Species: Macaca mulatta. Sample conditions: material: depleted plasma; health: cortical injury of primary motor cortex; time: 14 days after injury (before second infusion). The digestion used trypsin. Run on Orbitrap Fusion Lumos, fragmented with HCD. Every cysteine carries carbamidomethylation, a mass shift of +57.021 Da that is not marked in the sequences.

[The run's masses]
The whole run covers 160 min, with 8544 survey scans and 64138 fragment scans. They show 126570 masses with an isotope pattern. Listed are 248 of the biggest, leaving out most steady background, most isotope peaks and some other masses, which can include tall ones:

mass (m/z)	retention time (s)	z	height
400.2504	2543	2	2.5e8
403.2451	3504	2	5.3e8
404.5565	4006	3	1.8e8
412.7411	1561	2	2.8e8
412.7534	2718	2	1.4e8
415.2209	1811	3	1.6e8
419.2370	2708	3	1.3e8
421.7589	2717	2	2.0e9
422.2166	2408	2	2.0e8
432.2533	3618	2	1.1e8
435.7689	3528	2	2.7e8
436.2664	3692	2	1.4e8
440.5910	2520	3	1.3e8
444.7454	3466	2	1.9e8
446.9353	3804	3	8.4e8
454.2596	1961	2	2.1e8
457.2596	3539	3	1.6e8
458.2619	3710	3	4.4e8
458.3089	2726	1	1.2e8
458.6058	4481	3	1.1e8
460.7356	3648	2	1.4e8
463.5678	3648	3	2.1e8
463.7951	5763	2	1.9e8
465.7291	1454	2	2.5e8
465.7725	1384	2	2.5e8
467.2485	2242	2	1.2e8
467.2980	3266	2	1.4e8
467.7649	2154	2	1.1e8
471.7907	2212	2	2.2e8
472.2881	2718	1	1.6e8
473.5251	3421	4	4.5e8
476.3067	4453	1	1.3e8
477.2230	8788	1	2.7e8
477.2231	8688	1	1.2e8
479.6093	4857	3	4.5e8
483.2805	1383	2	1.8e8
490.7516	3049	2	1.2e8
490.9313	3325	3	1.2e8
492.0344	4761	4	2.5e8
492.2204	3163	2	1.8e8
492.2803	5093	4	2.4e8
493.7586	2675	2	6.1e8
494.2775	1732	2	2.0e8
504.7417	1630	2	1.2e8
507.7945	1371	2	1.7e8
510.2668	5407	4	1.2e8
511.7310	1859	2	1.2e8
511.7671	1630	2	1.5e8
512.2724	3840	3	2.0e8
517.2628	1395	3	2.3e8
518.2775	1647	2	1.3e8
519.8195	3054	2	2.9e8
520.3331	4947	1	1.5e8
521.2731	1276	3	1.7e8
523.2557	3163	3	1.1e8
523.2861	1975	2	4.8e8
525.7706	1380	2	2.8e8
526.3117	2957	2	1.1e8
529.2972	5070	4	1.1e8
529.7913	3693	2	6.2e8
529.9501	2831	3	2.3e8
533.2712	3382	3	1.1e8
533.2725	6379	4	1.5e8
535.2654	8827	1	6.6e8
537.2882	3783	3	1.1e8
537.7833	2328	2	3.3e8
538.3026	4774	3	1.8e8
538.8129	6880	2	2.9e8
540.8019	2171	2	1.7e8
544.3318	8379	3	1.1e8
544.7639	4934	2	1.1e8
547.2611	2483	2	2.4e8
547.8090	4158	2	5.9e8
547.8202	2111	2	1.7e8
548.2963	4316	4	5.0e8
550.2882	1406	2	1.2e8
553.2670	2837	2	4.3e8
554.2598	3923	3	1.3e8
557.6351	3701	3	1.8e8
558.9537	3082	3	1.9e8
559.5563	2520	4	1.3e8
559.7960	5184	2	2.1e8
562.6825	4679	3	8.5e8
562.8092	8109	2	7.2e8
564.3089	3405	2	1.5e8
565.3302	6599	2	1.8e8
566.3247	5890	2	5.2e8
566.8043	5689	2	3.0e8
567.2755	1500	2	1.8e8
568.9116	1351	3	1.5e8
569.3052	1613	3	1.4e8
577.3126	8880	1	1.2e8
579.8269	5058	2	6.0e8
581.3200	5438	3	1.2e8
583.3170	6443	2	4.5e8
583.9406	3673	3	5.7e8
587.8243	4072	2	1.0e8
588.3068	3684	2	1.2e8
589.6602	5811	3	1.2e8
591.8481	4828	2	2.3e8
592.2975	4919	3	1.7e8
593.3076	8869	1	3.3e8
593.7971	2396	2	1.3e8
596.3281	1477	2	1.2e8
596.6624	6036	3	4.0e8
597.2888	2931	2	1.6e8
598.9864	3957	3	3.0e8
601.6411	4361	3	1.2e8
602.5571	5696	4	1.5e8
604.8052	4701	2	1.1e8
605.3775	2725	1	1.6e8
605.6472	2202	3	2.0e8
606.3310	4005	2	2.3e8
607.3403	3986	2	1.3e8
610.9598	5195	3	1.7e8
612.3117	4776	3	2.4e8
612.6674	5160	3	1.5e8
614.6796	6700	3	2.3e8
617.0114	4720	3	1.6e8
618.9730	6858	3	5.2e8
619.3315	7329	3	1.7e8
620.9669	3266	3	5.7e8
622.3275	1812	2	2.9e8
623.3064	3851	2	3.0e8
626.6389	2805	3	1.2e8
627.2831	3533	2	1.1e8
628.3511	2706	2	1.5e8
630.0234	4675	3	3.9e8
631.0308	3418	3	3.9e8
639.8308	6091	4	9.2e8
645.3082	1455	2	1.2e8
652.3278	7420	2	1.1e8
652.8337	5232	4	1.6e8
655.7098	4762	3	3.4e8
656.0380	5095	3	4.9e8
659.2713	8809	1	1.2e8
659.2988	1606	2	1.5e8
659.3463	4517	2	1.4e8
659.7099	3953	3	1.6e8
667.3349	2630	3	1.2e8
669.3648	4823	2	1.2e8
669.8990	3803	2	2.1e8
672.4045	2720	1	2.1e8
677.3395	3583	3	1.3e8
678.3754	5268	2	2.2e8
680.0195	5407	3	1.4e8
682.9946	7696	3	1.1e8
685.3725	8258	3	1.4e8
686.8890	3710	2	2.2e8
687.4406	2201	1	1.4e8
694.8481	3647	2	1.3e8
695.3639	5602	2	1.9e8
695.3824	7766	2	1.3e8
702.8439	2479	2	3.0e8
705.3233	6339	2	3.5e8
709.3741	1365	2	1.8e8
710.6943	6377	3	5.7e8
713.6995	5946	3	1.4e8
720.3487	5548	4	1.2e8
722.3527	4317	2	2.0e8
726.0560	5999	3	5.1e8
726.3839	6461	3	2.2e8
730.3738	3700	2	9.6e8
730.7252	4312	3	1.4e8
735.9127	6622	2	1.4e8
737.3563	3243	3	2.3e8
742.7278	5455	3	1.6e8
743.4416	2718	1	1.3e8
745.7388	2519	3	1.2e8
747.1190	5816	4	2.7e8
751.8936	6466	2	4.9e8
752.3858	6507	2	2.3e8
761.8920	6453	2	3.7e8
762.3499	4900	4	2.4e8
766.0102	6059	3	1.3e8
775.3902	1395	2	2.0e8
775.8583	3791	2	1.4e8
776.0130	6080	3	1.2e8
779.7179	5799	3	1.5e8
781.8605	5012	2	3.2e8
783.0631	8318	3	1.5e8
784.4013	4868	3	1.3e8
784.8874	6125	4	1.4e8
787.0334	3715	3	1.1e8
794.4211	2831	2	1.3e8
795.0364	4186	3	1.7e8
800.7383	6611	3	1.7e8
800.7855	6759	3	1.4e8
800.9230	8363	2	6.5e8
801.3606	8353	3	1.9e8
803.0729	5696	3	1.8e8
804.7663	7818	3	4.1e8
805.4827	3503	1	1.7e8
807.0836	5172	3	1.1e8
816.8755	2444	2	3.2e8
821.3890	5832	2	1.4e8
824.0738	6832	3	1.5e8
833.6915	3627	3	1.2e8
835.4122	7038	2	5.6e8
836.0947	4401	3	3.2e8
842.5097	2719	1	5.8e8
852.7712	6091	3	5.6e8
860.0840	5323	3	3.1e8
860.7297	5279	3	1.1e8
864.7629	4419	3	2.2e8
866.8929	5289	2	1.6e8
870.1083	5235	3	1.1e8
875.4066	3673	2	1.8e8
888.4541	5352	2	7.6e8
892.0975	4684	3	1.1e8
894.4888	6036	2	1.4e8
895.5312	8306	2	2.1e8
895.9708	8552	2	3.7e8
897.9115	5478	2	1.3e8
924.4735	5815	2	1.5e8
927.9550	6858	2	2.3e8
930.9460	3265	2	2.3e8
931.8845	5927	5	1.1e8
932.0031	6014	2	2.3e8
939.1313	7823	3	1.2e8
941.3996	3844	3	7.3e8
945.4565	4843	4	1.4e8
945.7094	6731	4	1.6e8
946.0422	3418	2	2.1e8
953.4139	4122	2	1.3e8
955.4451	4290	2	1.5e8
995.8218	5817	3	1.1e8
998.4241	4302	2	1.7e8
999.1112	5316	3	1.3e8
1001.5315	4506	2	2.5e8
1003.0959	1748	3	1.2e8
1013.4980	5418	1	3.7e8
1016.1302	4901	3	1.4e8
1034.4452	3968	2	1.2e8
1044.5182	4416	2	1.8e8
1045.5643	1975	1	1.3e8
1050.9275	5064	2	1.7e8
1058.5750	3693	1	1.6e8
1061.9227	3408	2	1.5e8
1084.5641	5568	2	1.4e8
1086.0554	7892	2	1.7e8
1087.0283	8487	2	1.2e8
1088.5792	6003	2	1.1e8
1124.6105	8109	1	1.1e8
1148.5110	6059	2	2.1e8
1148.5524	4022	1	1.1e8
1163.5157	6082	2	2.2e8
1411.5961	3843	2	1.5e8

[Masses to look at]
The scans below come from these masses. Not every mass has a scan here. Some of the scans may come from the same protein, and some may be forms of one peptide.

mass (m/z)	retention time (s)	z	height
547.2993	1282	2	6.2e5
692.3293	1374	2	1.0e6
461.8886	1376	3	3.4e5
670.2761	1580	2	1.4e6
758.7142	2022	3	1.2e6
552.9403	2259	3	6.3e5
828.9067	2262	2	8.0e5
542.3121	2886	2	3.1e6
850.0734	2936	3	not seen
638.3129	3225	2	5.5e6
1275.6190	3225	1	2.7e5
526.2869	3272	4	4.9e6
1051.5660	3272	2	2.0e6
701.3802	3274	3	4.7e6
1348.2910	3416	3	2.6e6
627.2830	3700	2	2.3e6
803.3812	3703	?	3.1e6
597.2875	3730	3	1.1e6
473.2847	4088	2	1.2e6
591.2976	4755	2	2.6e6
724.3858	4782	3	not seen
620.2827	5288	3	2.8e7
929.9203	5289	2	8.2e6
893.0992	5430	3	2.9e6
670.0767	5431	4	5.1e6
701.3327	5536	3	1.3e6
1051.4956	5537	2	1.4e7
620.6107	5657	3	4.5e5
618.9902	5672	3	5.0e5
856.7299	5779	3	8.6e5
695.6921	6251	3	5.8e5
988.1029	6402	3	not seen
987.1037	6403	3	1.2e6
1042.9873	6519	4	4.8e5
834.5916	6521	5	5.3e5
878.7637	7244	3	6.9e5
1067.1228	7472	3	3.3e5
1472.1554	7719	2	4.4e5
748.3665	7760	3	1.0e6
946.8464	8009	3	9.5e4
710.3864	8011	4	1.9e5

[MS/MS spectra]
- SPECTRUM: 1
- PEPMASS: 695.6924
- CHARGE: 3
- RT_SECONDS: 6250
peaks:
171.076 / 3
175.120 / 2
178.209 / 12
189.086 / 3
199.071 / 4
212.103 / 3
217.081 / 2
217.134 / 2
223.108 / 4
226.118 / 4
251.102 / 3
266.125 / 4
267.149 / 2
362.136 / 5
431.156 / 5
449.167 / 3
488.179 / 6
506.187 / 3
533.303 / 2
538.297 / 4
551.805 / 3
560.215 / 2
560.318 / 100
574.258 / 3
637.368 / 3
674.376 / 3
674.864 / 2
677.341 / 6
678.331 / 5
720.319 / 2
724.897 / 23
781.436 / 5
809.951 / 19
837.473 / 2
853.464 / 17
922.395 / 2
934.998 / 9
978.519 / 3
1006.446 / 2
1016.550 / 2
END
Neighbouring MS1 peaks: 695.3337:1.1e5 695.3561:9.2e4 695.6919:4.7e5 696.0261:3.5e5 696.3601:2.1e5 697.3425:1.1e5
Leading candidate: ESYSGITLDPRGIYGTISR (99%)
Ion assignments: 175.120 [y1], 189.086 [a2], 199.071 [b2-H2O], 217.081 [b2], 223.108 [int. SY-CO], 251.102 [int. SY], 362.136 [b3-H2O], 449.167 [b4-H2O], 506.187 [b5-H2O], 533.303 [y5], 551.805 [y10-NH3++], 560.318 [y10++], 674.376 [y12++], 720.319 [b7-H2O], 724.897 [y13++], 781.436 [y14++], 809.951 [y15++], 853.464 [y16++], 934.998 [y17++], 978.519 [y18++]

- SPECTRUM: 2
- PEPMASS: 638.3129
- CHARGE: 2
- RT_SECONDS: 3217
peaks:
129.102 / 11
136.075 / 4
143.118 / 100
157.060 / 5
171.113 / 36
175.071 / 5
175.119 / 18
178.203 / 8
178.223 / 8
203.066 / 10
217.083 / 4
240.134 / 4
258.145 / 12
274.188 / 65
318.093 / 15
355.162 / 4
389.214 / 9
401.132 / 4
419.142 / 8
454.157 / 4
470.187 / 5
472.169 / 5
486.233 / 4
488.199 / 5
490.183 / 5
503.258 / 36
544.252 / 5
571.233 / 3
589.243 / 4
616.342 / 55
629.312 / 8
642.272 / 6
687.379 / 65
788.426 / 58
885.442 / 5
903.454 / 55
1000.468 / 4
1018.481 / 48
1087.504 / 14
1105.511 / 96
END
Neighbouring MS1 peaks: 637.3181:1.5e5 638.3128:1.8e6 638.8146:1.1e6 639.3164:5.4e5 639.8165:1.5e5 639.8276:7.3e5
Leading candidate: GLSDDTALNDVR (99%)
Ion assignments: 143.118 [a2], 171.113 [b2], 175.071 [int. SD-CO], 175.119 [y1], 203.066 [int. SD], 217.083 [int. DT], 240.134 [b3-H2O], 258.145 [b3], 274.188 [y2], 318.093 [int. SDD], 355.162 [b4-H2O], 389.214 [y3], 419.142 [int. SDDT], 470.187 [b5-H2O], 486.233 [y4-NH3], 488.199 [b5], 503.258 [y4], 544.252 [y10-H2O++], 571.233 [b6-H2O], 589.243 [b6], 616.342 [y5], 629.312 [precursor-H2O++], 642.272 [b7-H2O], 687.379 [y6], 788.426 [y7], 885.442 [y8-H2O], 903.454 [y8], 1000.468 [y9-H2O], 1018.481 [y9], 1087.504 [y10-H2O], 1105.511 [y10]

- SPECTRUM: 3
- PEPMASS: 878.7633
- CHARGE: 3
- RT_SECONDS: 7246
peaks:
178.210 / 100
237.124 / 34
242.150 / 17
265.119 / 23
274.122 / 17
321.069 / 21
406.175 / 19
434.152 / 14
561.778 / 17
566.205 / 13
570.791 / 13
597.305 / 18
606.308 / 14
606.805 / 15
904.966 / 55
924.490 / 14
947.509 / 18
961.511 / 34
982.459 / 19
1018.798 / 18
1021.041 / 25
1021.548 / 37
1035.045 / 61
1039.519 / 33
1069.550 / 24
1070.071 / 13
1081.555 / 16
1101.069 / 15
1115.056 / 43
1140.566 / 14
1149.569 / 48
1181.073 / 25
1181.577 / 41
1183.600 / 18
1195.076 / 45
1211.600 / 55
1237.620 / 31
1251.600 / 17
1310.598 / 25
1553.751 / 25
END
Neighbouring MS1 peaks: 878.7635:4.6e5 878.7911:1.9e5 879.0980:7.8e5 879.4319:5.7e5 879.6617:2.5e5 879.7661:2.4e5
Leading candidate: IQGPRGLSDDTALNDVRLFCCLN (99%)
Ion assignments: 242.150 [b2], 274.122 [int. CL], 321.069 [int. CC], 406.175 [y3], 434.152 [int. CCL], 561.778 [b11-H2O++], 566.205 [y4], 570.791 [b11++], 597.305 [b12-H2O++], 606.308 [b12++], 606.805 [b12++ isotope], 904.966 [b17++], 924.490 [b9], 961.511 [b18++], 982.459 [y7], 1035.045 [b19++], 1039.519 [b10], 1115.056 [b20++], 1140.566 [b11], 1183.600 [a12], 1195.076 [b21++], 1211.600 [b12], 1310.598 [y10], 1553.751 [b15]

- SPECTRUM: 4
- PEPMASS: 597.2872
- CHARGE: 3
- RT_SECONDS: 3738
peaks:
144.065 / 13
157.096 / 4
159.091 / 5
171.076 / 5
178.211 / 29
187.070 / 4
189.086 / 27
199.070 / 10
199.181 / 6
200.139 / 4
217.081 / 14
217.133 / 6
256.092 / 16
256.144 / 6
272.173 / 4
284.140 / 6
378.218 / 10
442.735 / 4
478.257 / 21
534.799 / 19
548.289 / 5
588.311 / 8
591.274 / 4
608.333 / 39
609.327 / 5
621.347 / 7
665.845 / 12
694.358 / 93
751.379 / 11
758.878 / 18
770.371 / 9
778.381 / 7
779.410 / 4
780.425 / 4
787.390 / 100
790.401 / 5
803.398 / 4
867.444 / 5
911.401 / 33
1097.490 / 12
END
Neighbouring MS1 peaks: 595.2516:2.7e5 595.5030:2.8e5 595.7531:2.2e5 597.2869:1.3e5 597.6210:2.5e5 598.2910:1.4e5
Leading candidate: unidentified

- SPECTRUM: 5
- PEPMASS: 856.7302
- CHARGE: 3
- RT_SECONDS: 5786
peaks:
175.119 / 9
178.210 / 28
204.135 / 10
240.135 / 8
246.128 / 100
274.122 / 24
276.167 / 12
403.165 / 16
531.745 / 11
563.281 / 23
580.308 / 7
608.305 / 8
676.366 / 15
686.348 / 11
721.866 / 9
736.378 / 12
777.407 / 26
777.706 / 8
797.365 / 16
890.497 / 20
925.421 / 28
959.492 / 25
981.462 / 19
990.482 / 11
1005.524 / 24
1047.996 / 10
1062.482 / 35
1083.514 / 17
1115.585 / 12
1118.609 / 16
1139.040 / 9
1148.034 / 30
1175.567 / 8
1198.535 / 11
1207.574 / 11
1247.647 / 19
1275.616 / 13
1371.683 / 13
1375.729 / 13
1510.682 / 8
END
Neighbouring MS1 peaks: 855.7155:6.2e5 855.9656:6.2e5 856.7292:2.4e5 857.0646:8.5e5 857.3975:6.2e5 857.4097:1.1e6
Leading candidate: CIEADCGQMQKELDLTISAETR (99%)
Ion assignments: 175.119 [y1], 246.128 [a2], 274.122 [b2], 276.167 [y2], 403.165 [b3], 563.281 [y5], 676.366 [y6], 777.407 [y7], 890.497 [y8], 990.482 [y17++], 1005.524 [y9], 1047.996 [y18++], 1083.514 [y19++], 1118.609 [y10], 1139.040 [y20-H2O++], 1148.034 [y20++], 1247.647 [y11]

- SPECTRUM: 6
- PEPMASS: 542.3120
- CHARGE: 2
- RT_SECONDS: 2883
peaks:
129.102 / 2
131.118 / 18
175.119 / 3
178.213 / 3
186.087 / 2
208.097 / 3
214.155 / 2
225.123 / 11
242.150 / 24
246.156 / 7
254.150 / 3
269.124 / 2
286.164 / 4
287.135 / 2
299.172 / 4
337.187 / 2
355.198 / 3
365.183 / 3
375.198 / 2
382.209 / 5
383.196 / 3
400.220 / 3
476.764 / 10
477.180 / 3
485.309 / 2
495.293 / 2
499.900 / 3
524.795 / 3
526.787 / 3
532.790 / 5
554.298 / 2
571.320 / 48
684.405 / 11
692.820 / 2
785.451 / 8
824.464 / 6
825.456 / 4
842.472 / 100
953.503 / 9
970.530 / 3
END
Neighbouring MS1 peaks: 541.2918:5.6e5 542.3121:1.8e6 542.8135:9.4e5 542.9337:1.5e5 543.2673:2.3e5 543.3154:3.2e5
Leading candidate: LQGTLPVEAR (99%)
Ion assignments: 175.119 [y1], 186.087 [int. QG], 214.155 [a2], 225.123 [b2-NH3], 242.150 [b2], 246.156 [y2], 269.124 [int. QGT-H2O], 286.164 [y5++], 287.135 [int. QGT], 299.172 [b3], 375.198 [y3], 382.209 [b4-H2O], 383.196 [b4-NH3], 400.220 [b4], 476.764 [y9-H2O++], 495.293 [b5-H2O], 554.298 [y5-NH3], 571.320 [y5], 684.405 [y6], 785.451 [y7], 824.464 [y8-H2O], 842.472 [y8], 953.503 [y9-NH3], 970.530 [y9]

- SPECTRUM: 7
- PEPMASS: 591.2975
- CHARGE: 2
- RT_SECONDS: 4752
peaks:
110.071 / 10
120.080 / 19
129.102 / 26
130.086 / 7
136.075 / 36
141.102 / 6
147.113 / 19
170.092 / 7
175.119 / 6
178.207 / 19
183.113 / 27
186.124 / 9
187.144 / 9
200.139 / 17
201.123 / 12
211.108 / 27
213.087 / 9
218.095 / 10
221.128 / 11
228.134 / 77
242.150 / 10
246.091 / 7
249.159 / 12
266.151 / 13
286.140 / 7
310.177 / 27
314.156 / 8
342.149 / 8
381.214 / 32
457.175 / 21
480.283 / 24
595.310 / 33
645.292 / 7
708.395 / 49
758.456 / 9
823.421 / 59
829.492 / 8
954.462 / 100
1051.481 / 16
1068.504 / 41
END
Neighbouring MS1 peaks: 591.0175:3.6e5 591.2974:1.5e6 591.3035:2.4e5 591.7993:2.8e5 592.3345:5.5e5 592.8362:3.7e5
Leading candidate: LNMDIDVAYK (99%)
Ion assignments: 129.102 [y1-H2O], 130.086 [y1-NH3], 136.075 [imm(Y)], 147.113 [y1], 200.139 [a2], 211.108 [b2-NH3], 218.095 [int. NM-CO], 228.134 [b2], 246.091 [int. NM], 286.140 [int. DVA], 310.177 [y2], 342.149 [b3-NH3], 381.214 [y3], 457.175 [b4-NH3], 480.283 [y4], 595.310 [y5], 708.395 [y6], 823.421 [y7], 954.462 [y8], 1051.481 [y9-NH3], 1068.504 [y9]

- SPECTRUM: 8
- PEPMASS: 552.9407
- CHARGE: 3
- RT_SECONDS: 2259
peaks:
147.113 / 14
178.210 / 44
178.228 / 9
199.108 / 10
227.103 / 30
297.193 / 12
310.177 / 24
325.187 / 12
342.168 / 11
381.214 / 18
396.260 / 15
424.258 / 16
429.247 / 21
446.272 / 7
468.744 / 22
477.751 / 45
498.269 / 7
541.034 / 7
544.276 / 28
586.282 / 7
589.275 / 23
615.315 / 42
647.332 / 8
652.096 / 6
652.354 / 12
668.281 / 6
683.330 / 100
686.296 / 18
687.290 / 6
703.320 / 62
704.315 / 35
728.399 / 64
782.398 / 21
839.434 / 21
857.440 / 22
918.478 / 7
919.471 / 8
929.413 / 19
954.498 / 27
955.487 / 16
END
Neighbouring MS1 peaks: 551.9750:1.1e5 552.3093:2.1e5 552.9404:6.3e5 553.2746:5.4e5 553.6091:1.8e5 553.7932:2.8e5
Leading candidate: KQTACNPEIAYAYK (99%)
Ion assignments: 147.113 [y1], 199.108 [int. PE-CO], 227.103 [int. PE], 310.177 [y2], 381.214 [y3], 429.247 [b4], 468.744 [y8-H2O++], 477.751 [y8++], 544.276 [y4], 589.275 [b5], 615.315 [y5], 686.296 [b6-NH3], 703.320 [b6], 728.399 [y6], 839.434 [y7-H2O], 857.440 [y7], 929.413 [b8], 954.498 [y8]

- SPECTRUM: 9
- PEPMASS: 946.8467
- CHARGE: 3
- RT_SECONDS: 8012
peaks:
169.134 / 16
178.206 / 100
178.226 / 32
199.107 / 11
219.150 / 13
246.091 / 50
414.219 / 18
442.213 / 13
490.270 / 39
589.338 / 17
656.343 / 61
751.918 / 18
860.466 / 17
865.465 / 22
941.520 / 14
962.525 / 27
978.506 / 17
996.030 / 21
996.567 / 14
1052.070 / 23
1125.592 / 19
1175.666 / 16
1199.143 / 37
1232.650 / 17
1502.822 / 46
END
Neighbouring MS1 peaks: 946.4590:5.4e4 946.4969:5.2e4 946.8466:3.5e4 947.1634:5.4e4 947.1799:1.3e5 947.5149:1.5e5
Leading candidate: VFKDVFLEMNIPYSVVRGEQVQLK (60%) or something unlisted (40%)
Ion assignments: 219.150 [a2], 490.270 [b4], 589.338 [b5], 751.918 [y13++], 1052.070 [y18++], 1125.592 [y19++], 1232.650 [y21++], 1502.822 [y13]

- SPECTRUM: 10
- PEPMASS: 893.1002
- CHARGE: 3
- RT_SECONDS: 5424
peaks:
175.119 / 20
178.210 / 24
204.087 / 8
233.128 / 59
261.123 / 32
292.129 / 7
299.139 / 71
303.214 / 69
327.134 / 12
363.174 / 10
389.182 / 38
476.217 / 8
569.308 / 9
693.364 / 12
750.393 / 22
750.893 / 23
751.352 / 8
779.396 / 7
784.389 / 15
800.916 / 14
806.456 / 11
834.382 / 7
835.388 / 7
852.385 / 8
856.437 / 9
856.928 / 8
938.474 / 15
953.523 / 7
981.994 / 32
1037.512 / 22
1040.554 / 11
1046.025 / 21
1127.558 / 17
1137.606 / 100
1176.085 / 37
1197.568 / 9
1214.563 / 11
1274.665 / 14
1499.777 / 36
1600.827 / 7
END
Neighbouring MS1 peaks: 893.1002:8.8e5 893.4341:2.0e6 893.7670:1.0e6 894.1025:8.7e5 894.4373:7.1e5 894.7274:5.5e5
Leading candidate: YYPYQSFQTPQHPSFLFQDKR (99%)
Ion assignments: 175.119 [y1], 233.128 [int. YP-CO], 261.123 [int. YP], 292.129 [int. YQ], 299.139 [a2], 303.214 [y2], 327.134 [b2], 389.182 [int. PYQ], 476.217 [int. PYQS], 569.308 [y9++], 693.364 [y5], 750.393 [y12++], 750.893 [y12++ isotope], 784.389 [y19+++], 800.916 [y13++], 806.456 [y6], 856.437 [y14-NH3++], 938.474 [y15++], 953.523 [y7], 981.994 [y16++], 1037.512 [y17-NH3++], 1040.554 [y8], 1046.025 [y17++], 1127.558 [y18++], 1137.606 [y9], 1176.085 [y19++], 1274.665 [y10], 1499.777 [y12], 1600.827 [y13]

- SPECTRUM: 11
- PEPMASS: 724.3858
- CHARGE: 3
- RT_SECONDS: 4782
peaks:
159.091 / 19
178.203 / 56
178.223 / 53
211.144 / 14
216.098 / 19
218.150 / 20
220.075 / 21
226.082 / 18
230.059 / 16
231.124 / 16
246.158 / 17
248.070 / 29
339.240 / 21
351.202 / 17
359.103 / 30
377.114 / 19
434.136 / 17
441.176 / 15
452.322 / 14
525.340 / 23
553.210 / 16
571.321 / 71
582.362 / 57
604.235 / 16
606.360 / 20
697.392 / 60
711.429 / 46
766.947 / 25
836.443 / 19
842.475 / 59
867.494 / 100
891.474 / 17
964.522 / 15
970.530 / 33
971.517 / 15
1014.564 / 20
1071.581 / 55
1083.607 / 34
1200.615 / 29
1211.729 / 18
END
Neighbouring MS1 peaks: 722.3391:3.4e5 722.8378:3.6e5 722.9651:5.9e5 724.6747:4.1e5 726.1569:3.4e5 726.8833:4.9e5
Against scan 6, this peptide measures about 1087.53 Da heavier. The peaks in common include scan 6's y2, y5, y8 and y9.
Leading candidate: ENSQYQPIKLQGTLPVEAR (90%)
Ion assignments: 216.098 [a2], 226.082 [b2-H2O], 246.158 [y2], 339.240 [int. PIK], 441.176 [b4-H2O], 452.322 [int. PIKL], 571.321 [y5], 604.235 [b5-H2O], 606.360 [y11++], 711.429 [y13++], 766.947 [y14-NH3++], 842.475 [y8], 964.522 [y17++], 970.530 [y9], 1083.607 [y10], 1211.729 [y11]
Likely also present: CSEGFGIDGPPIAK (2+), giving 218.150 [y2], 248.070 [b2], 377.114 [b3], 434.136 [b4], 525.340 [y5], 582.362 [y6], 697.392 [y7], 867.494 [y9], 1014.564 [y10], 1071.581 [y11]

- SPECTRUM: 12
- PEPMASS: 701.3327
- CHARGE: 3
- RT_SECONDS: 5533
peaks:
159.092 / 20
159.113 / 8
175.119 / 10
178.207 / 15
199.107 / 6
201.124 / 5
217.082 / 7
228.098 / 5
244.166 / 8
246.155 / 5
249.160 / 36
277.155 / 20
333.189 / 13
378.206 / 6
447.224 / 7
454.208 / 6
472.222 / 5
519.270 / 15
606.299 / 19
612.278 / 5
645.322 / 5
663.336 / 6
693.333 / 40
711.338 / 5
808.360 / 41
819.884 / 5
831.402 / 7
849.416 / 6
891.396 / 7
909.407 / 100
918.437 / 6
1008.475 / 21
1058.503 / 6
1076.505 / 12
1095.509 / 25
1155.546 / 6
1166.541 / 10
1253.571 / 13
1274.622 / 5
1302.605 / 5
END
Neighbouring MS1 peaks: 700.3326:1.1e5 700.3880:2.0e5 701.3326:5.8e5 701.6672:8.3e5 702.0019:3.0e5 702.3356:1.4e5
Leading candidate: IYTSPTWSASVTDSSWSAR (99%)
Ion assignments: 159.092 [imm(W)], 175.119 [y1], 199.107 [int. PT], 201.124 [int. VT], 217.082 [int. TD], 246.155 [y2], 249.160 [a2], 277.155 [b2], 333.189 [y3], 378.206 [b3], 447.224 [b4-H2O], 472.222 [int. SPTW], 519.270 [y4], 606.299 [y5], 645.322 [b6-H2O], 663.336 [b6], 693.333 [y6], 808.360 [y7], 831.402 [b7-H2O], 849.416 [b7], 891.396 [y8-H2O], 909.407 [y8], 918.437 [b8-H2O], 1008.475 [y9], 1076.505 [b10-H2O], 1095.509 [y10], 1166.541 [y11], 1253.571 [y12]

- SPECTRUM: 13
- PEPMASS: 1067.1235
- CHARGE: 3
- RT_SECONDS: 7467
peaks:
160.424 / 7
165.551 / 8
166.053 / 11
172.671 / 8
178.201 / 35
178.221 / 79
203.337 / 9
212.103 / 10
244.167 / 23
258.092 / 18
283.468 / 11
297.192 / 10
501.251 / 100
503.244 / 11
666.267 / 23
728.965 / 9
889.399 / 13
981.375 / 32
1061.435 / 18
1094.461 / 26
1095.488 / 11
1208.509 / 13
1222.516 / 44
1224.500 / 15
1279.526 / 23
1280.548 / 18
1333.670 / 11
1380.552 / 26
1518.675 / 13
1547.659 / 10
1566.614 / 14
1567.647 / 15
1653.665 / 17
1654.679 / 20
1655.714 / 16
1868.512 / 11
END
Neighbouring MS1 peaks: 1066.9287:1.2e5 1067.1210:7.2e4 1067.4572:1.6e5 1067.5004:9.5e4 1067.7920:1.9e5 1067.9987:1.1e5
Leading candidate: FRCSDGEELQGPGLSWGDFGDWSDPCPK (90%)
Ion assignments: 212.103 [int. GPG], 244.167 [y2], 258.092 [int. PC], 501.251 [y4], 666.267 [b5], 889.399 [y7], 981.375 [b8], 1061.435 [y9], 1094.461 [b9], 1208.509 [y10], 1222.516 [b10], 1279.526 [b11], 1380.552 [y12], 1566.614 [y13], 1653.665 [y14], 1654.679 [y14 isotope]

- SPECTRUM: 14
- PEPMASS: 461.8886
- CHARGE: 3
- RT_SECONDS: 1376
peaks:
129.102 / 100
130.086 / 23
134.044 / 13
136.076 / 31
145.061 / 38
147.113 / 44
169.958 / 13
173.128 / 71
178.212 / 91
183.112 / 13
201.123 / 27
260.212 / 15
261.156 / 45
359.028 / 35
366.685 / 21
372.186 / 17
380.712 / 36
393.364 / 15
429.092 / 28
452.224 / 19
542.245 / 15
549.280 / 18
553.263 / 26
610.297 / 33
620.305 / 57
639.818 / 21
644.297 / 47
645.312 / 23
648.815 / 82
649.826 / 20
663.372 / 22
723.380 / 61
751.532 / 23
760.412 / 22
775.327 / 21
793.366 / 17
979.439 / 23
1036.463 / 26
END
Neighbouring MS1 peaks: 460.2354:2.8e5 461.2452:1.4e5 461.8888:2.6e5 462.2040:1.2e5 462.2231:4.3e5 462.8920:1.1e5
Leading candidate: SGGSDRSIAYENK (90%)
Ion assignments: 129.102 [y1-H2O], 130.086 [y1-NH3], 136.076 [imm(Y)], 145.061 [b2], 147.113 [y1], 261.156 [y2], 372.186 [y3-H2O], 553.263 [y4], 620.305 [y11++], 648.815 [y12++]

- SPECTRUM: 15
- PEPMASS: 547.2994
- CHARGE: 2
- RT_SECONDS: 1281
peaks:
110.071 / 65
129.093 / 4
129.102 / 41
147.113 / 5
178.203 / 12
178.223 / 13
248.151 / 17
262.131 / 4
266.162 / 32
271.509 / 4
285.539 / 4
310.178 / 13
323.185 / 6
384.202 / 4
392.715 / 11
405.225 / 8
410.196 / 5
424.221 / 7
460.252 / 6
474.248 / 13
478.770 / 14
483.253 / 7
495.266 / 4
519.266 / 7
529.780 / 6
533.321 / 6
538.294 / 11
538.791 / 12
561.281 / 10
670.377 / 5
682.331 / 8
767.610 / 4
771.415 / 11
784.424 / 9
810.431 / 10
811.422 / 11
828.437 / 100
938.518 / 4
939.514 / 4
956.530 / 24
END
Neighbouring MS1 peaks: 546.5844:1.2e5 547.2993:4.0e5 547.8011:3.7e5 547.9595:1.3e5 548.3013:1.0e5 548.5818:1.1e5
Leading candidate: HKGPLHNYK (99%)
Ion assignments: 110.071 [imm(H)], 129.102 [y1-H2O], 147.113 [y1], 248.151 [b2-H2O], 266.162 [b2], 310.178 [y2], 323.185 [b3], 384.202 [b7-NH3++], 392.715 [b7++], 405.225 [int. GPLH], 424.221 [y3], 474.248 [b8++], 478.770 [y8++], 533.321 [b5], 538.294 [precursor-H2O++], 538.791 [precursor-NH3++], 561.281 [y4], 670.377 [b6], 771.415 [y6], 784.424 [b7], 828.437 [y7], 939.514 [y8-NH3], 956.530 [y8]

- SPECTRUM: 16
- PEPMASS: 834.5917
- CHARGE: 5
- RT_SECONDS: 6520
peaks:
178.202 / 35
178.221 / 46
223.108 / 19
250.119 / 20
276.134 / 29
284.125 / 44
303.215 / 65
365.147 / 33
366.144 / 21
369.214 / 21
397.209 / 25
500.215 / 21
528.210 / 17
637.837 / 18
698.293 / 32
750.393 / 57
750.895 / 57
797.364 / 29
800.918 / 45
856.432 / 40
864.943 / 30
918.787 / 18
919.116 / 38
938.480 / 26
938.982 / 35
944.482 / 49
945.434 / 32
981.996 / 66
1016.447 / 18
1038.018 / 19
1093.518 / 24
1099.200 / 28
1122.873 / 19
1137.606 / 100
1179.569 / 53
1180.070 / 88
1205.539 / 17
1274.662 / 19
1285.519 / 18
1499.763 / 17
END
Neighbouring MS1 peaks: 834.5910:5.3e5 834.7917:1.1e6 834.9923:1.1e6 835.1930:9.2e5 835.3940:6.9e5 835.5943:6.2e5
Compared with scan 10, the neutral mass is about 1491.64 Da heavier. Recurring here: scan 10's y2, y9, y10, y12++, y13++, y15++ and y16++.
Leading candidate: YSNYFQAPSDYRYYPYQSFQTPQHPSFLFQDKR (90%)
Ion assignments: 223.108 [a2], 276.134 [int. FQ], 303.215 [y2], 365.147 [b3], 500.215 [a4], 528.210 [b4], 637.837 [y10++], 750.393 [y12++], 750.895 [y12++ isotope], 800.918 [y13++], 856.432 [y14-NH3++], 864.943 [y14++], 938.480 [y15++], 938.982 [y15++ isotope], 981.996 [y16++], 1099.200 [y26+++], 1122.873 [y27+++], 1137.606 [y9], 1274.662 [y10]

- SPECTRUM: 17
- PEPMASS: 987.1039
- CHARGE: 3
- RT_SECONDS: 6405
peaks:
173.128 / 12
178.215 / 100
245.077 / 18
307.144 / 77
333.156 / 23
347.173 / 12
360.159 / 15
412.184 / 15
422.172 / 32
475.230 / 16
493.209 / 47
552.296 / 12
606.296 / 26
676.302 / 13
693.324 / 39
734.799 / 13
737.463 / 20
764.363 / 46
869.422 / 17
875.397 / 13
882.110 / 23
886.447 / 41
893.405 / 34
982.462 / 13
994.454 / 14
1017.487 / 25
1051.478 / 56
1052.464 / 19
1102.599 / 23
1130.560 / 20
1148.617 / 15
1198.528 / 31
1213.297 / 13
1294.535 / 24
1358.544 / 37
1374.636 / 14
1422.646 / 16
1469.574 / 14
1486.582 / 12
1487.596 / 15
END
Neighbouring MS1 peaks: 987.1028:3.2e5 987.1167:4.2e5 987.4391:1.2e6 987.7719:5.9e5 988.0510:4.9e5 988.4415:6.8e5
Leading candidate: AAFGQGSGPIMLDEVQCM[Oxidation]GTEASLADCK (99%)
Ion assignments: 245.077 [int. DE], 307.144 [y2], 333.156 [int. FGQ], 347.173 [b4], 360.159 [int. MLD], 422.172 [y3], 475.230 [b5], 493.209 [y4], 606.296 [y5], 676.302 [b8], 693.324 [y6], 734.799 [y13-H2O++], 764.363 [y7], 869.422 [b10-NH3], 875.397 [y8-H2O], 886.447 [b10], 893.405 [y8], 994.454 [y9], 1017.487 [b11], 1051.478 [y10], 1130.560 [b12], 1358.544 [y12], 1374.636 [b14], 1469.574 [y13-NH3], 1486.582 [y13], 1487.596 [y13 isotope]

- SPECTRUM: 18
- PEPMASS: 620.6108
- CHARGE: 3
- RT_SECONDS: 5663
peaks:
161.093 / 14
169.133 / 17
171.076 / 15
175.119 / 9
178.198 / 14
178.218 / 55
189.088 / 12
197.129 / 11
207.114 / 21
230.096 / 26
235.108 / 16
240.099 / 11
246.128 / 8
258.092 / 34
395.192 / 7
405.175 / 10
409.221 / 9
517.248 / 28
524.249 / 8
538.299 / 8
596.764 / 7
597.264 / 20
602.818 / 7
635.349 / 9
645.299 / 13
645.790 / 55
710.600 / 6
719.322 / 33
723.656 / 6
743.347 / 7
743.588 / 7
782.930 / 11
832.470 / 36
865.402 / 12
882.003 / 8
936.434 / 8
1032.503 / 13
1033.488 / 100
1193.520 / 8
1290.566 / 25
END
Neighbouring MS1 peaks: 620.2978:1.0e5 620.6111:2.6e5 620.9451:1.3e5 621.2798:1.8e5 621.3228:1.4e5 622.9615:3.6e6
Leading candidate: STSFFPCPAGHFN[Deamidated]SFR (98%)
Ion assignments: 161.093 [a2], 171.076 [b2-H2O], 175.119 [y1], 189.088 [b2], 207.114 [int. SF-CO], 230.096 [int. PC-CO], 235.108 [int. SF], 258.092 [int. PC], 405.175 [b4-H2O], 409.221 [y3], 517.248 [y9++], 524.249 [y4], 597.264 [y10++], 645.790 [y11++], 719.322 [y12++], 865.402 [y7], 936.434 [y8], 1033.488 [y9], 1193.520 [y10], 1290.566 [y11]

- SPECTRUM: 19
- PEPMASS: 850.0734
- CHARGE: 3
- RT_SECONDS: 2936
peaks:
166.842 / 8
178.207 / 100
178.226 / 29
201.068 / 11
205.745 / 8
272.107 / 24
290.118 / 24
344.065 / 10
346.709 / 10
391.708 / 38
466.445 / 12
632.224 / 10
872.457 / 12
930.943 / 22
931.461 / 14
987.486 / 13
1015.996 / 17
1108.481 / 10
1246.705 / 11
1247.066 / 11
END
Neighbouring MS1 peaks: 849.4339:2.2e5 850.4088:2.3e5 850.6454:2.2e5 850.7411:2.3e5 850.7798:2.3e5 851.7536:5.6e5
Leading candidate: MSAVEGICTSESPVIDHQGTKSSK (60%) or something unlisted (40%)
Ion assignments: 201.068 [b2-H2O], 272.107 [b3-H2O], 290.118 [b3], 872.457 [y8], 930.943 [y17++], 987.486 [y9], 1015.996 [y19++]

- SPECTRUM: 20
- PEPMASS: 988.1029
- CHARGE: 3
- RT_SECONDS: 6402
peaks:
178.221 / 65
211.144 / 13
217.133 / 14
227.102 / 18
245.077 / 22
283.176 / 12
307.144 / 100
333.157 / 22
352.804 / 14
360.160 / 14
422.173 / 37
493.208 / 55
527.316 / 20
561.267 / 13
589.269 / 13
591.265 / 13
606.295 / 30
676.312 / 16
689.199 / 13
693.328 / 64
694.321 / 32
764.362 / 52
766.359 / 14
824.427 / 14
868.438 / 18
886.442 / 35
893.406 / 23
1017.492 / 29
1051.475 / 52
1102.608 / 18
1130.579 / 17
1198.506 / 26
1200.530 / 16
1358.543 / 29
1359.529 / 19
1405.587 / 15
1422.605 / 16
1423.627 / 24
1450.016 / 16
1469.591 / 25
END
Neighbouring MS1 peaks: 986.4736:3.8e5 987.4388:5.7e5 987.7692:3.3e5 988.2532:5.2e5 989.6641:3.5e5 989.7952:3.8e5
Leading candidate: AAFGQGSGPIMLDEVQCM[Oxidation]GTEASLADCK at M+3 (85%) or AAFGQGSGPIMLDEVQ[Deamidated]CM[Oxidation]GTEASLADCK at M+2 (15%)
Ion assignments under the best match: 211.144 [int. PI], 245.077 [int. DE], 307.144 [y2], 333.157 [int. FGQ], 360.160 [int. MLD], 422.173 [y3], 493.208 [y4], 589.269 [y5-NH3], 606.295 [y5], 676.312 [b8], 693.328 [y6], 764.362 [y7], 868.438 [b10-H2O], 886.442 [b10], 893.406 [y8], 1017.492 [b11], 1051.475 [y10], 1130.579 [b12], 1198.506 [y11], 1358.543 [y12], 1422.605 [y13-CH4SO], 1469.591 [y13-NH3]

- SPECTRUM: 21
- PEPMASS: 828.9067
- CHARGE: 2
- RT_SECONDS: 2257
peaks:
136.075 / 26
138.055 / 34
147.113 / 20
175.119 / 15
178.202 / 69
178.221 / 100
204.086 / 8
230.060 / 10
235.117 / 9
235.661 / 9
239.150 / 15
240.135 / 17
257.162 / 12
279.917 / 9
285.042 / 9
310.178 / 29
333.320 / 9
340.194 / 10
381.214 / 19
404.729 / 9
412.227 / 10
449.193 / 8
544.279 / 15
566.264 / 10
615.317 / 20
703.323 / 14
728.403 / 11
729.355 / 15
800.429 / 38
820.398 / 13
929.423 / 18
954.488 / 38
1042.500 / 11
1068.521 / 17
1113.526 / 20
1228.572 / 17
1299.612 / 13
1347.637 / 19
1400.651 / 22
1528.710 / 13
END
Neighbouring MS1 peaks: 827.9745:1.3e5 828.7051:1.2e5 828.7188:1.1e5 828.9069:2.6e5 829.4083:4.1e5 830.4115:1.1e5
The same neutral mass as scan 8, at another charge and at about the same time. Recurring here: scan 8's b8, y1, y2, y3, y4, y5, y6 and y8.
Leading candidate: KQTACNPEIAYAYK (99%)
Ion assignments: 136.075 [imm(Y)], 147.113 [y1], 239.150 [b2-H2O], 240.135 [b2-NH3], 257.162 [b2], 310.178 [y2], 340.194 [b3-H2O], 381.214 [y3], 412.227 [b4-NH3], 544.279 [y4], 615.317 [y5], 703.323 [b6], 728.403 [y6], 820.398 [precursor-NH3++], 929.423 [b8], 954.488 [y8], 1042.500 [b9], 1068.521 [y9], 1113.526 [b10], 1228.572 [y10], 1299.612 [y11], 1347.637 [b12], 1400.651 [y12], 1528.710 [y13]

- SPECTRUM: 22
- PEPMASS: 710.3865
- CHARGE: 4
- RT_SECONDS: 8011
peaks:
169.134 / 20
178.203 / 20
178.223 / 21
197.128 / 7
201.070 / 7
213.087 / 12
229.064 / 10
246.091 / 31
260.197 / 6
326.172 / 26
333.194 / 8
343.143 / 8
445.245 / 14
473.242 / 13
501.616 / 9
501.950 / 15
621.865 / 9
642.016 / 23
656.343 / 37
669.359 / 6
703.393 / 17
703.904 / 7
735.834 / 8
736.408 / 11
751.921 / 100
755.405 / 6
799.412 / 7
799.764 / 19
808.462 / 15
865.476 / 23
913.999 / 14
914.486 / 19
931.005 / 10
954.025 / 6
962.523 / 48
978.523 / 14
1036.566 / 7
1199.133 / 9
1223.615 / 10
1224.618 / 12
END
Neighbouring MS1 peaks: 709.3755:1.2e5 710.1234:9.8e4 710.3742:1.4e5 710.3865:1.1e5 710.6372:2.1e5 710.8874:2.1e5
Leading candidate: VFKDVFLEMNIPYSVVRGEQVQLK (90%)
Ion assignments: 260.197 [y2], 473.242 [b4-NH3], 501.616 [y13+++], 501.950 [y13+++ isotope], 621.865 [y11++], 703.393 [y12++], 736.408 [b6], 751.921 [y13++], 808.462 [y14++], 865.476 [y15++], 931.005 [y16++], 978.523 [b8], 1223.615 [b10], 1224.618 [b10 isotope]

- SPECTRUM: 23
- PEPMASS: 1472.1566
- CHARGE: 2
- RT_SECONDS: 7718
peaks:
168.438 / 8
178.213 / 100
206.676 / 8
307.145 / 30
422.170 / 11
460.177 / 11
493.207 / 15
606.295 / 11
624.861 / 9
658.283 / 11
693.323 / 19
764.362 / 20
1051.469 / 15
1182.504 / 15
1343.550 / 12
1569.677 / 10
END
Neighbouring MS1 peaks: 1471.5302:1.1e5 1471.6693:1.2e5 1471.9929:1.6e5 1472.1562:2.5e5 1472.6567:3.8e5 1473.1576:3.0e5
Against scan 17, the neutral mass is about 15.99 Da lighter. Recurring here: scan 17's y2, y3, y4, y5, y6, y7 and y10.
Leading candidate: AAFGQGSGPIMLDEVQCMGTEASLADCK (90%)
Ion assignments: 307.145 [y2], 422.170 [y3], 493.207 [y4], 606.295 [y5], 658.283 [b8-H2O], 693.323 [y6], 764.362 [y7], 1051.469 [y10], 1182.504 [y11], 1569.677 [y14]

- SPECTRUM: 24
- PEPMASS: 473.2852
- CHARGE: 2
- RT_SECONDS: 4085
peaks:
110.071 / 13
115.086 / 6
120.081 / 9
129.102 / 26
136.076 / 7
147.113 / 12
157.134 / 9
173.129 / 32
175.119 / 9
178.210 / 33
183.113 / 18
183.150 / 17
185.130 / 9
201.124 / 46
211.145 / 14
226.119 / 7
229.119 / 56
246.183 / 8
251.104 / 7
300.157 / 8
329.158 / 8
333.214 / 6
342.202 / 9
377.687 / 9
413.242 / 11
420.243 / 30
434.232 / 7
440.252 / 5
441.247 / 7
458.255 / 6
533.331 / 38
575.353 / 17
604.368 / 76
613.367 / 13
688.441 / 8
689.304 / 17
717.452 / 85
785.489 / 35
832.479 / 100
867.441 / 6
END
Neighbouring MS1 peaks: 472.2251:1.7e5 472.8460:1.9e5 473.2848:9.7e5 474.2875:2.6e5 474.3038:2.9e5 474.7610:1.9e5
Leading candidate: IDIALSSVK (99%)
Ion assignments: 129.102 [y1-H2O], 147.113 [y1], 157.134 [int. IA-CO], 185.130 [int. IA], 201.124 [a2], 229.119 [b2], 246.183 [y2], 300.157 [int. DIA], 333.214 [y3], 342.202 [b3], 413.242 [b4], 420.243 [y4], 533.331 [y5], 604.368 [y6], 717.452 [y7], 832.479 [y8]

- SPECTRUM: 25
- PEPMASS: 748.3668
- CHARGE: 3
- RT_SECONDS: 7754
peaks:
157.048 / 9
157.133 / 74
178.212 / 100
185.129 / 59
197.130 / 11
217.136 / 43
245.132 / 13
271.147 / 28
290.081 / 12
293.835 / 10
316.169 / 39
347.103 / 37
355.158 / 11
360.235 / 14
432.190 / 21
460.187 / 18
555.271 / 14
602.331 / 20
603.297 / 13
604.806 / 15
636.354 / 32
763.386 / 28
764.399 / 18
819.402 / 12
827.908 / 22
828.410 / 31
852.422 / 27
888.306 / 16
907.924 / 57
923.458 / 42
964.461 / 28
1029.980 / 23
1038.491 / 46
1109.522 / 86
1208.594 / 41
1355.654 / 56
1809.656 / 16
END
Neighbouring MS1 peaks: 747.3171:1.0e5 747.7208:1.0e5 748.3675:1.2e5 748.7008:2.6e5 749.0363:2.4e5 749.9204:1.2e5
Leading candidate: ALMLCEGLFVADATDFEGRK (99%)
Ion assignments: 157.133 [a2], 185.129 [b2], 217.136 [int. LM-CO], 245.132 [int. LM], 290.081 [int. CE], 316.169 [b3], 347.103 [int. CEG], 360.235 [y3], 460.187 [int. LCEG], 555.271 [y10++], 763.386 [y14++], 819.402 [y15-NH3++], 827.908 [y15++], 828.410 [y15++ isotope], 852.422 [y7], 907.924 [y16++], 923.458 [y8], 964.461 [y17++], 1029.980 [y18++], 1038.491 [y9], 1109.522 [y10], 1208.594 [y11], 1355.654 [y12]

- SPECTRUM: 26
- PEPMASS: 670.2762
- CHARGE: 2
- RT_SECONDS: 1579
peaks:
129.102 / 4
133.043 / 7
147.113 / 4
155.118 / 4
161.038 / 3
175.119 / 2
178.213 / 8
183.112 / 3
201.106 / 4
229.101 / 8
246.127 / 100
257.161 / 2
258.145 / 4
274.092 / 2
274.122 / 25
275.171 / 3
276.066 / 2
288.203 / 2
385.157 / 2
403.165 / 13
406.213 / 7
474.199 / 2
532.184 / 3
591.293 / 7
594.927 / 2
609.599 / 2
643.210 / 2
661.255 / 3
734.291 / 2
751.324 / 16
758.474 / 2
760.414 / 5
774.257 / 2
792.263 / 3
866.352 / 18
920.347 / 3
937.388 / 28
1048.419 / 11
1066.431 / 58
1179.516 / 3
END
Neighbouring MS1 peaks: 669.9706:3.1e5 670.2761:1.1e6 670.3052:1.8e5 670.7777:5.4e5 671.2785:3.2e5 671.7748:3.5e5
Leading candidate: CIEADCGQMQK (99%)
Ion assignments: 129.102 [y1-H2O], 133.043 [a1], 147.113 [y1], 246.127 [a2], 257.161 [y2-H2O], 258.145 [y2-NH3], 274.122 [b2], 275.171 [y2], 276.066 [int. DC], 385.157 [b3-H2O], 403.165 [b3], 406.213 [y3], 474.199 [b4], 591.293 [y5], 734.291 [y6-NH3], 751.324 [y6], 866.352 [y7], 937.388 [y8], 1048.419 [y9-H2O], 1066.431 [y9], 1179.516 [y10]

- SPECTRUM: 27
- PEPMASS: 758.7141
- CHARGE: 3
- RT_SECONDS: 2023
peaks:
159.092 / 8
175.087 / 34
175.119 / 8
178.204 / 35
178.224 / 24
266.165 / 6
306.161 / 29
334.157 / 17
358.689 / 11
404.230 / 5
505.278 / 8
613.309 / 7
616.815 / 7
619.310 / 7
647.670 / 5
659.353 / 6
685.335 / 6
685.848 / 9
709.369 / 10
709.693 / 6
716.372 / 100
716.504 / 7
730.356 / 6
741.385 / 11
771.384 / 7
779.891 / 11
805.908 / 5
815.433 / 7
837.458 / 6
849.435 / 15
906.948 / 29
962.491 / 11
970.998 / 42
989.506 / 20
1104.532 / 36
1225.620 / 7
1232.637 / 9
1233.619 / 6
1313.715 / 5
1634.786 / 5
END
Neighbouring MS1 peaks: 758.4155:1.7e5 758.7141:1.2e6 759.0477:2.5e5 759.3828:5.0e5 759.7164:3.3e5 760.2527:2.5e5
Leading candidate: FWKDSLQHKDSSVPNTGTAR (99%)
Ion assignments: 159.092 [imm(W)], 175.119 [y1], 266.165 [int. HK], 306.161 [a2], 334.157 [b2], 358.689 [y7++], 404.230 [y4], 505.278 [y5], 616.815 [y12++], 619.310 [y6], 647.670 [y18+++], 685.335 [y13++], 709.693 [y19+++], 716.372 [y7], 730.356 [b12++], 771.384 [b13-NH3++], 779.891 [b13++], 805.908 [y15++], 815.433 [y8], 849.435 [y16++], 906.948 [y17++], 962.491 [y18-NH3++], 970.998 [y18++], 989.506 [y10], 1104.532 [y11], 1232.637 [y12]

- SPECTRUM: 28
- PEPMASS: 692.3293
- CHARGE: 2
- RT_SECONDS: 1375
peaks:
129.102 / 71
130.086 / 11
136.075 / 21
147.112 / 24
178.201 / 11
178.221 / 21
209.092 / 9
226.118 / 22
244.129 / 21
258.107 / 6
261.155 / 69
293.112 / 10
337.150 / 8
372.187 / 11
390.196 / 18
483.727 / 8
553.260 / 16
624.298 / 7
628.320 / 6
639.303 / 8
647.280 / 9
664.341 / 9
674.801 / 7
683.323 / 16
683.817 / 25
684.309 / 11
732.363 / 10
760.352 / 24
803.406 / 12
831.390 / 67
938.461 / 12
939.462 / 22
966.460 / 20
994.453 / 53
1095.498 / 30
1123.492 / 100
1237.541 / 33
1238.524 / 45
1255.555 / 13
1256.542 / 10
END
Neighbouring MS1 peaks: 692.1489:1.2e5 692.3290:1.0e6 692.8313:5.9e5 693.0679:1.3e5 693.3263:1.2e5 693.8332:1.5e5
The same neutral mass as scan 14, at another charge and at about the same time. Recurring here: that scan's y1, y2 and y4.
Leading candidate: SGGSDRSIAYENK (99%)
Ion assignments: 129.102 [y1-H2O], 130.086 [y1-NH3], 136.075 [imm(Y)], 147.112 [y1], 244.129 [y2-NH3], 261.155 [y2], 293.112 [int. YE], 372.187 [y3-H2O], 390.196 [y3], 553.260 [y4], 624.298 [y5], 647.280 [b7], 683.323 [precursor-H2O++], 683.817 [precursor-NH3++], 732.363 [a8], 760.352 [b8], 831.390 [b9], 966.460 [a10], 994.453 [b10], 1095.498 [a11], 1123.492 [b11], 1237.541 [b12]

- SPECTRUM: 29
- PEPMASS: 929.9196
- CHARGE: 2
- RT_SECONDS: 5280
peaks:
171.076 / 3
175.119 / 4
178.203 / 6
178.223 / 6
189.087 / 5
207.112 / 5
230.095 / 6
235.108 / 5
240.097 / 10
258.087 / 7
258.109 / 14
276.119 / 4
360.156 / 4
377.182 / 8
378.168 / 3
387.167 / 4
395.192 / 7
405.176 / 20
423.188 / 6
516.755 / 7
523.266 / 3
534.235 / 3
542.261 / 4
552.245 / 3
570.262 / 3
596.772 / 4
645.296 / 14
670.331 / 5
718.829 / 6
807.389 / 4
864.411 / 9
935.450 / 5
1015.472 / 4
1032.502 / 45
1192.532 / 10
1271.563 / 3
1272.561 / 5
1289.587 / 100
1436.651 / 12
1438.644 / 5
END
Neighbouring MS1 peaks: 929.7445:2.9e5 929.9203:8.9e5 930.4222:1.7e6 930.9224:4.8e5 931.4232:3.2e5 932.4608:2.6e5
Relative to scan 18, the neutral mass is about 0.99 Da lighter. Recurring here: that scan's b2 and y1. Moved by the same mass, divided by the ion's charge: that scan's y4 to 523.266, y7 to 864.411, y8 to 935.450, y9 to 1032.502, y9++ to 516.755.
Leading candidate: STSFFPCPAGHFNSFR (99%)
Ion assignments: 171.076 [b2-H2O], 175.119 [y1], 189.087 [b2], 207.112 [int. SF-CO], 235.108 [int. SF], 258.109 [b3-H2O], 276.119 [b3], 395.192 [a4], 405.176 [b4-H2O], 423.188 [b4], 516.755 [y9++], 523.266 [y4], 542.261 [a5], 552.245 [b5-H2O], 570.262 [b5], 596.772 [y10++], 645.296 [y11++], 670.331 [y5], 718.829 [y12++], 807.389 [y6], 864.411 [y7], 935.450 [y8], 1015.472 [y9-NH3], 1032.502 [y9], 1192.532 [y10], 1272.561 [y11-NH3], 1289.587 [y11], 1436.651 [y12]

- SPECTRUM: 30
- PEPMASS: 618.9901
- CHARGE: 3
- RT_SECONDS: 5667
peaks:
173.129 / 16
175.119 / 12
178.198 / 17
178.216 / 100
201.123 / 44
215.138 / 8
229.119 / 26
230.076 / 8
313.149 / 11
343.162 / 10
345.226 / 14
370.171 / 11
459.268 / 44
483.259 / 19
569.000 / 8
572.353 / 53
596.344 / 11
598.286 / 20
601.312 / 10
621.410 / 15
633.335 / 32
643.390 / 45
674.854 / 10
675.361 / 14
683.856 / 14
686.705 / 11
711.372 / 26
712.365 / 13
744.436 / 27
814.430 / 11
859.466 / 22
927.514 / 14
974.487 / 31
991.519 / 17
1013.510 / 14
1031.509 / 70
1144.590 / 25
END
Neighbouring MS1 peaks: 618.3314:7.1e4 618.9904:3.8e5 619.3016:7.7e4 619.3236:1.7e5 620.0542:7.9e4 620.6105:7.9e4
Leading candidate: VEPSQGILGDDTALNGIR (99%)
Ion assignments: 175.119 [y1], 201.123 [a2], 229.119 [b2], 313.149 [int. PSQ], 345.226 [y3], 370.171 [int. PSQG], 459.268 [y4], 483.259 [int. PSQGI], 572.353 [y5], 596.344 [int. PSQGIL], 598.286 [b6], 643.390 [y6], 711.372 [b7], 744.436 [y7], 859.466 [y8], 974.487 [y9], 1013.510 [y10-H2O], 1031.509 [y10], 1144.590 [y11]

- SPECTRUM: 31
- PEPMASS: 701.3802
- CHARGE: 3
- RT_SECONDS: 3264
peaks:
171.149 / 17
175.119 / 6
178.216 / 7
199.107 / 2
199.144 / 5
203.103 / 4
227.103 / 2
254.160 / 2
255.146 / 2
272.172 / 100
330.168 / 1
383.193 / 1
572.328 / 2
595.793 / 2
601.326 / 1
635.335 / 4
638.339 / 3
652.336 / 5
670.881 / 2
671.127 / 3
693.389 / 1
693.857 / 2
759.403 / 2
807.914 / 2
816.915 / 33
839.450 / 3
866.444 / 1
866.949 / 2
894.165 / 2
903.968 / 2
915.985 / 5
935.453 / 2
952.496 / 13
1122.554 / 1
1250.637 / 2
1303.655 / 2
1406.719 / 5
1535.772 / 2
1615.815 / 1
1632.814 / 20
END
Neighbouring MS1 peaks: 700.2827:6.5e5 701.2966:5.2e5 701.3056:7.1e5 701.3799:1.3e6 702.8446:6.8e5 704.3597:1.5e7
Leading candidate: VVPEGVKRESYSGITLDPR (90%)
Ion assignments: 171.149 [a2], 175.119 [y1], 199.107 [int. PE-CO], 199.144 [b2], 227.103 [int. PE], 254.160 [y2-H2O], 255.146 [y2-NH3], 272.172 [y2], 330.168 [int. TLD], 383.193 [int. VPEG], 601.326 [y5], 635.335 [y17+++], 839.450 [y15++], 903.968 [y16++], 915.985 [b17++], 952.496 [y17++]

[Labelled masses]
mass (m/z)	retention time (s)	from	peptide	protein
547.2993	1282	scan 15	HKGPLHNYK	Complement C5 (F7GHV1)
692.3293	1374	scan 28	SGGSDRSIAYENK	Galectin-3-binding protein (G7NH09)
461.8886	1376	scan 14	SGGSDRSIAYENK	Galectin-3-binding protein (G7NH09)
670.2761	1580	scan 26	CIEADCGQMQK	Complement C5 (F7GHV1)
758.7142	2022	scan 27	FWKDSLQHKDSSVPNTGTAR	Complement C5 (F7GHV1)
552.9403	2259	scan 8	KQTACNPEIAYAYK	Complement C5 (F7GHV1)
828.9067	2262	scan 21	KQTACNPEIAYAYK	Complement C5 (F7GHV1)
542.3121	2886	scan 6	LQGTLPVEAR	Complement C5 (F7GHV1)
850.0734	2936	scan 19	MSAVEGICTSESPVIDHQGTKSSK (uncertain)	Complement C5 (F7GHV1), if the peptide is right
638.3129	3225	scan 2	GLSDDTALNDVR	VMO1
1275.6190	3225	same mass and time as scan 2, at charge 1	GLSDDTALNDVR	VMO1
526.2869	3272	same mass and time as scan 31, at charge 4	VVPEGVKRESYSGITLDPR	Complement C5 (F7GHV1)
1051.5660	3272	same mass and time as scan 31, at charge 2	VVPEGVKRESYSGITLDPR	Complement C5 (F7GHV1)
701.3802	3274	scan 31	VVPEGVKRESYSGITLDPR	Complement C5 (F7GHV1)
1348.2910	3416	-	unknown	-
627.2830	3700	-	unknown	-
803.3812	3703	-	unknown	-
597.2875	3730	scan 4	unknown	-
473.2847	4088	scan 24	IDIALSSVK	Galectin-3-binding protein (G7NH09)
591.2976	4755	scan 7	LNMDIDVAYK	Complement C5 (F7GHV1)
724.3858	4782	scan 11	ENSQYQPIKLQGTLPVEAR	Complement C5 (F7GHV1)
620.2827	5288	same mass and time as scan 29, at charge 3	STSFFPCPAGHFNSFR	Galectin-3-binding protein (G7NH09)
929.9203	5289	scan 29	STSFFPCPAGHFNSFR	Galectin-3-binding protein (G7NH09)
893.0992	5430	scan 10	YYPYQSFQTPQHPSFLFQDKR	Galectin-3-binding protein (G7NH09)
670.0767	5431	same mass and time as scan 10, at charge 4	YYPYQSFQTPQHPSFLFQDKR	Galectin-3-binding protein (G7NH09)
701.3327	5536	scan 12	IYTSPTWSASVTDSSWSAR	Galectin-3-binding protein (G7NH09)
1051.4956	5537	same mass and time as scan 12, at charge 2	IYTSPTWSASVTDSSWSAR	Galectin-3-binding protein (G7NH09)
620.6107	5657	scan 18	STSFFPCPAGHFN[Deamidated]SFR	Galectin-3-binding protein (G7NH09)
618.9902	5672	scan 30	VEPSQGILGDDTALNGIR	VMO1
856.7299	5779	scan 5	CIEADCGQMQKELDLTISAETR	Complement C5 (F7GHV1)
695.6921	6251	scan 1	ESYSGITLDPRGIYGTISR	Complement C5 (F7GHV1)
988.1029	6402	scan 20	AAFGQGSGPIMLDEVQCM[Oxidation]GTEASLADCK at M+3	Galectin-3-binding protein (G7NH09)
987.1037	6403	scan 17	AAFGQGSGPIMLDEVQCM[Oxidation]GTEASLADCK	Galectin-3-binding protein (G7NH09)
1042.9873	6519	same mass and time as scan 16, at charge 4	YSNYFQAPSDYRYYPYQSFQTPQHPSFLFQDKR	Galectin-3-binding protein (G7NH09)
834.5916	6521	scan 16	YSNYFQAPSDYRYYPYQSFQTPQHPSFLFQDKR	Galectin-3-binding protein (G7NH09)
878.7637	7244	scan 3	IQGPRGLSDDTALNDVRLFCCLN	VMO1
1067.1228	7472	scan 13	FRCSDGEELQGPGLSWGDFGDWSDPCPK	VMO1
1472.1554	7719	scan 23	AAFGQGSGPIMLDEVQCMGTEASLADCK	Galectin-3-binding protein (G7NH09)
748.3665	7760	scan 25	ALMLCEGLFVADATDFEGRK	Galectin-3-binding protein (G7NH09)
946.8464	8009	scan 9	VFKDVFLEMNIPYSVVRGEQVQLK (uncertain)	Complement C5 (F7GHV1), if the peptide is right
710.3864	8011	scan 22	VFKDVFLEMNIPYSVVRGEQVQLK	Complement C5 (F7GHV1)

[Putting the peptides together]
- Scans 1, 5, 6, 7, 8, 11, 15, 21, 22, 26, 27 and 31: 11 peptides of Complement C5 (C5, F7GHV1). These scans cover residues 819-842, 929-955, 1120-1138, 1227-1246, 1309-1327 and 1527-1562 of its 1676 residues. Scans 9 and 19 may belong here too.
- Scans 2, 3, 13 and 30: 4 peptides of Vitelline membrane outer layer protein 1 homolog (VMO1, F7HR94). These scans cover residues 66-83, 144-171 and 180-202 of its 202 residues.
- Scans 10, 12, 14, 16, 17, 18, 20, 23, 24, 25, 28 and 29: 8 peptides of Galectin-3-binding protein (EGK_09048, G7NH09). These scans cover residues 79-106, 219-227, 410-428, 444-476, 510-542 and 556-571 of its 586 residues.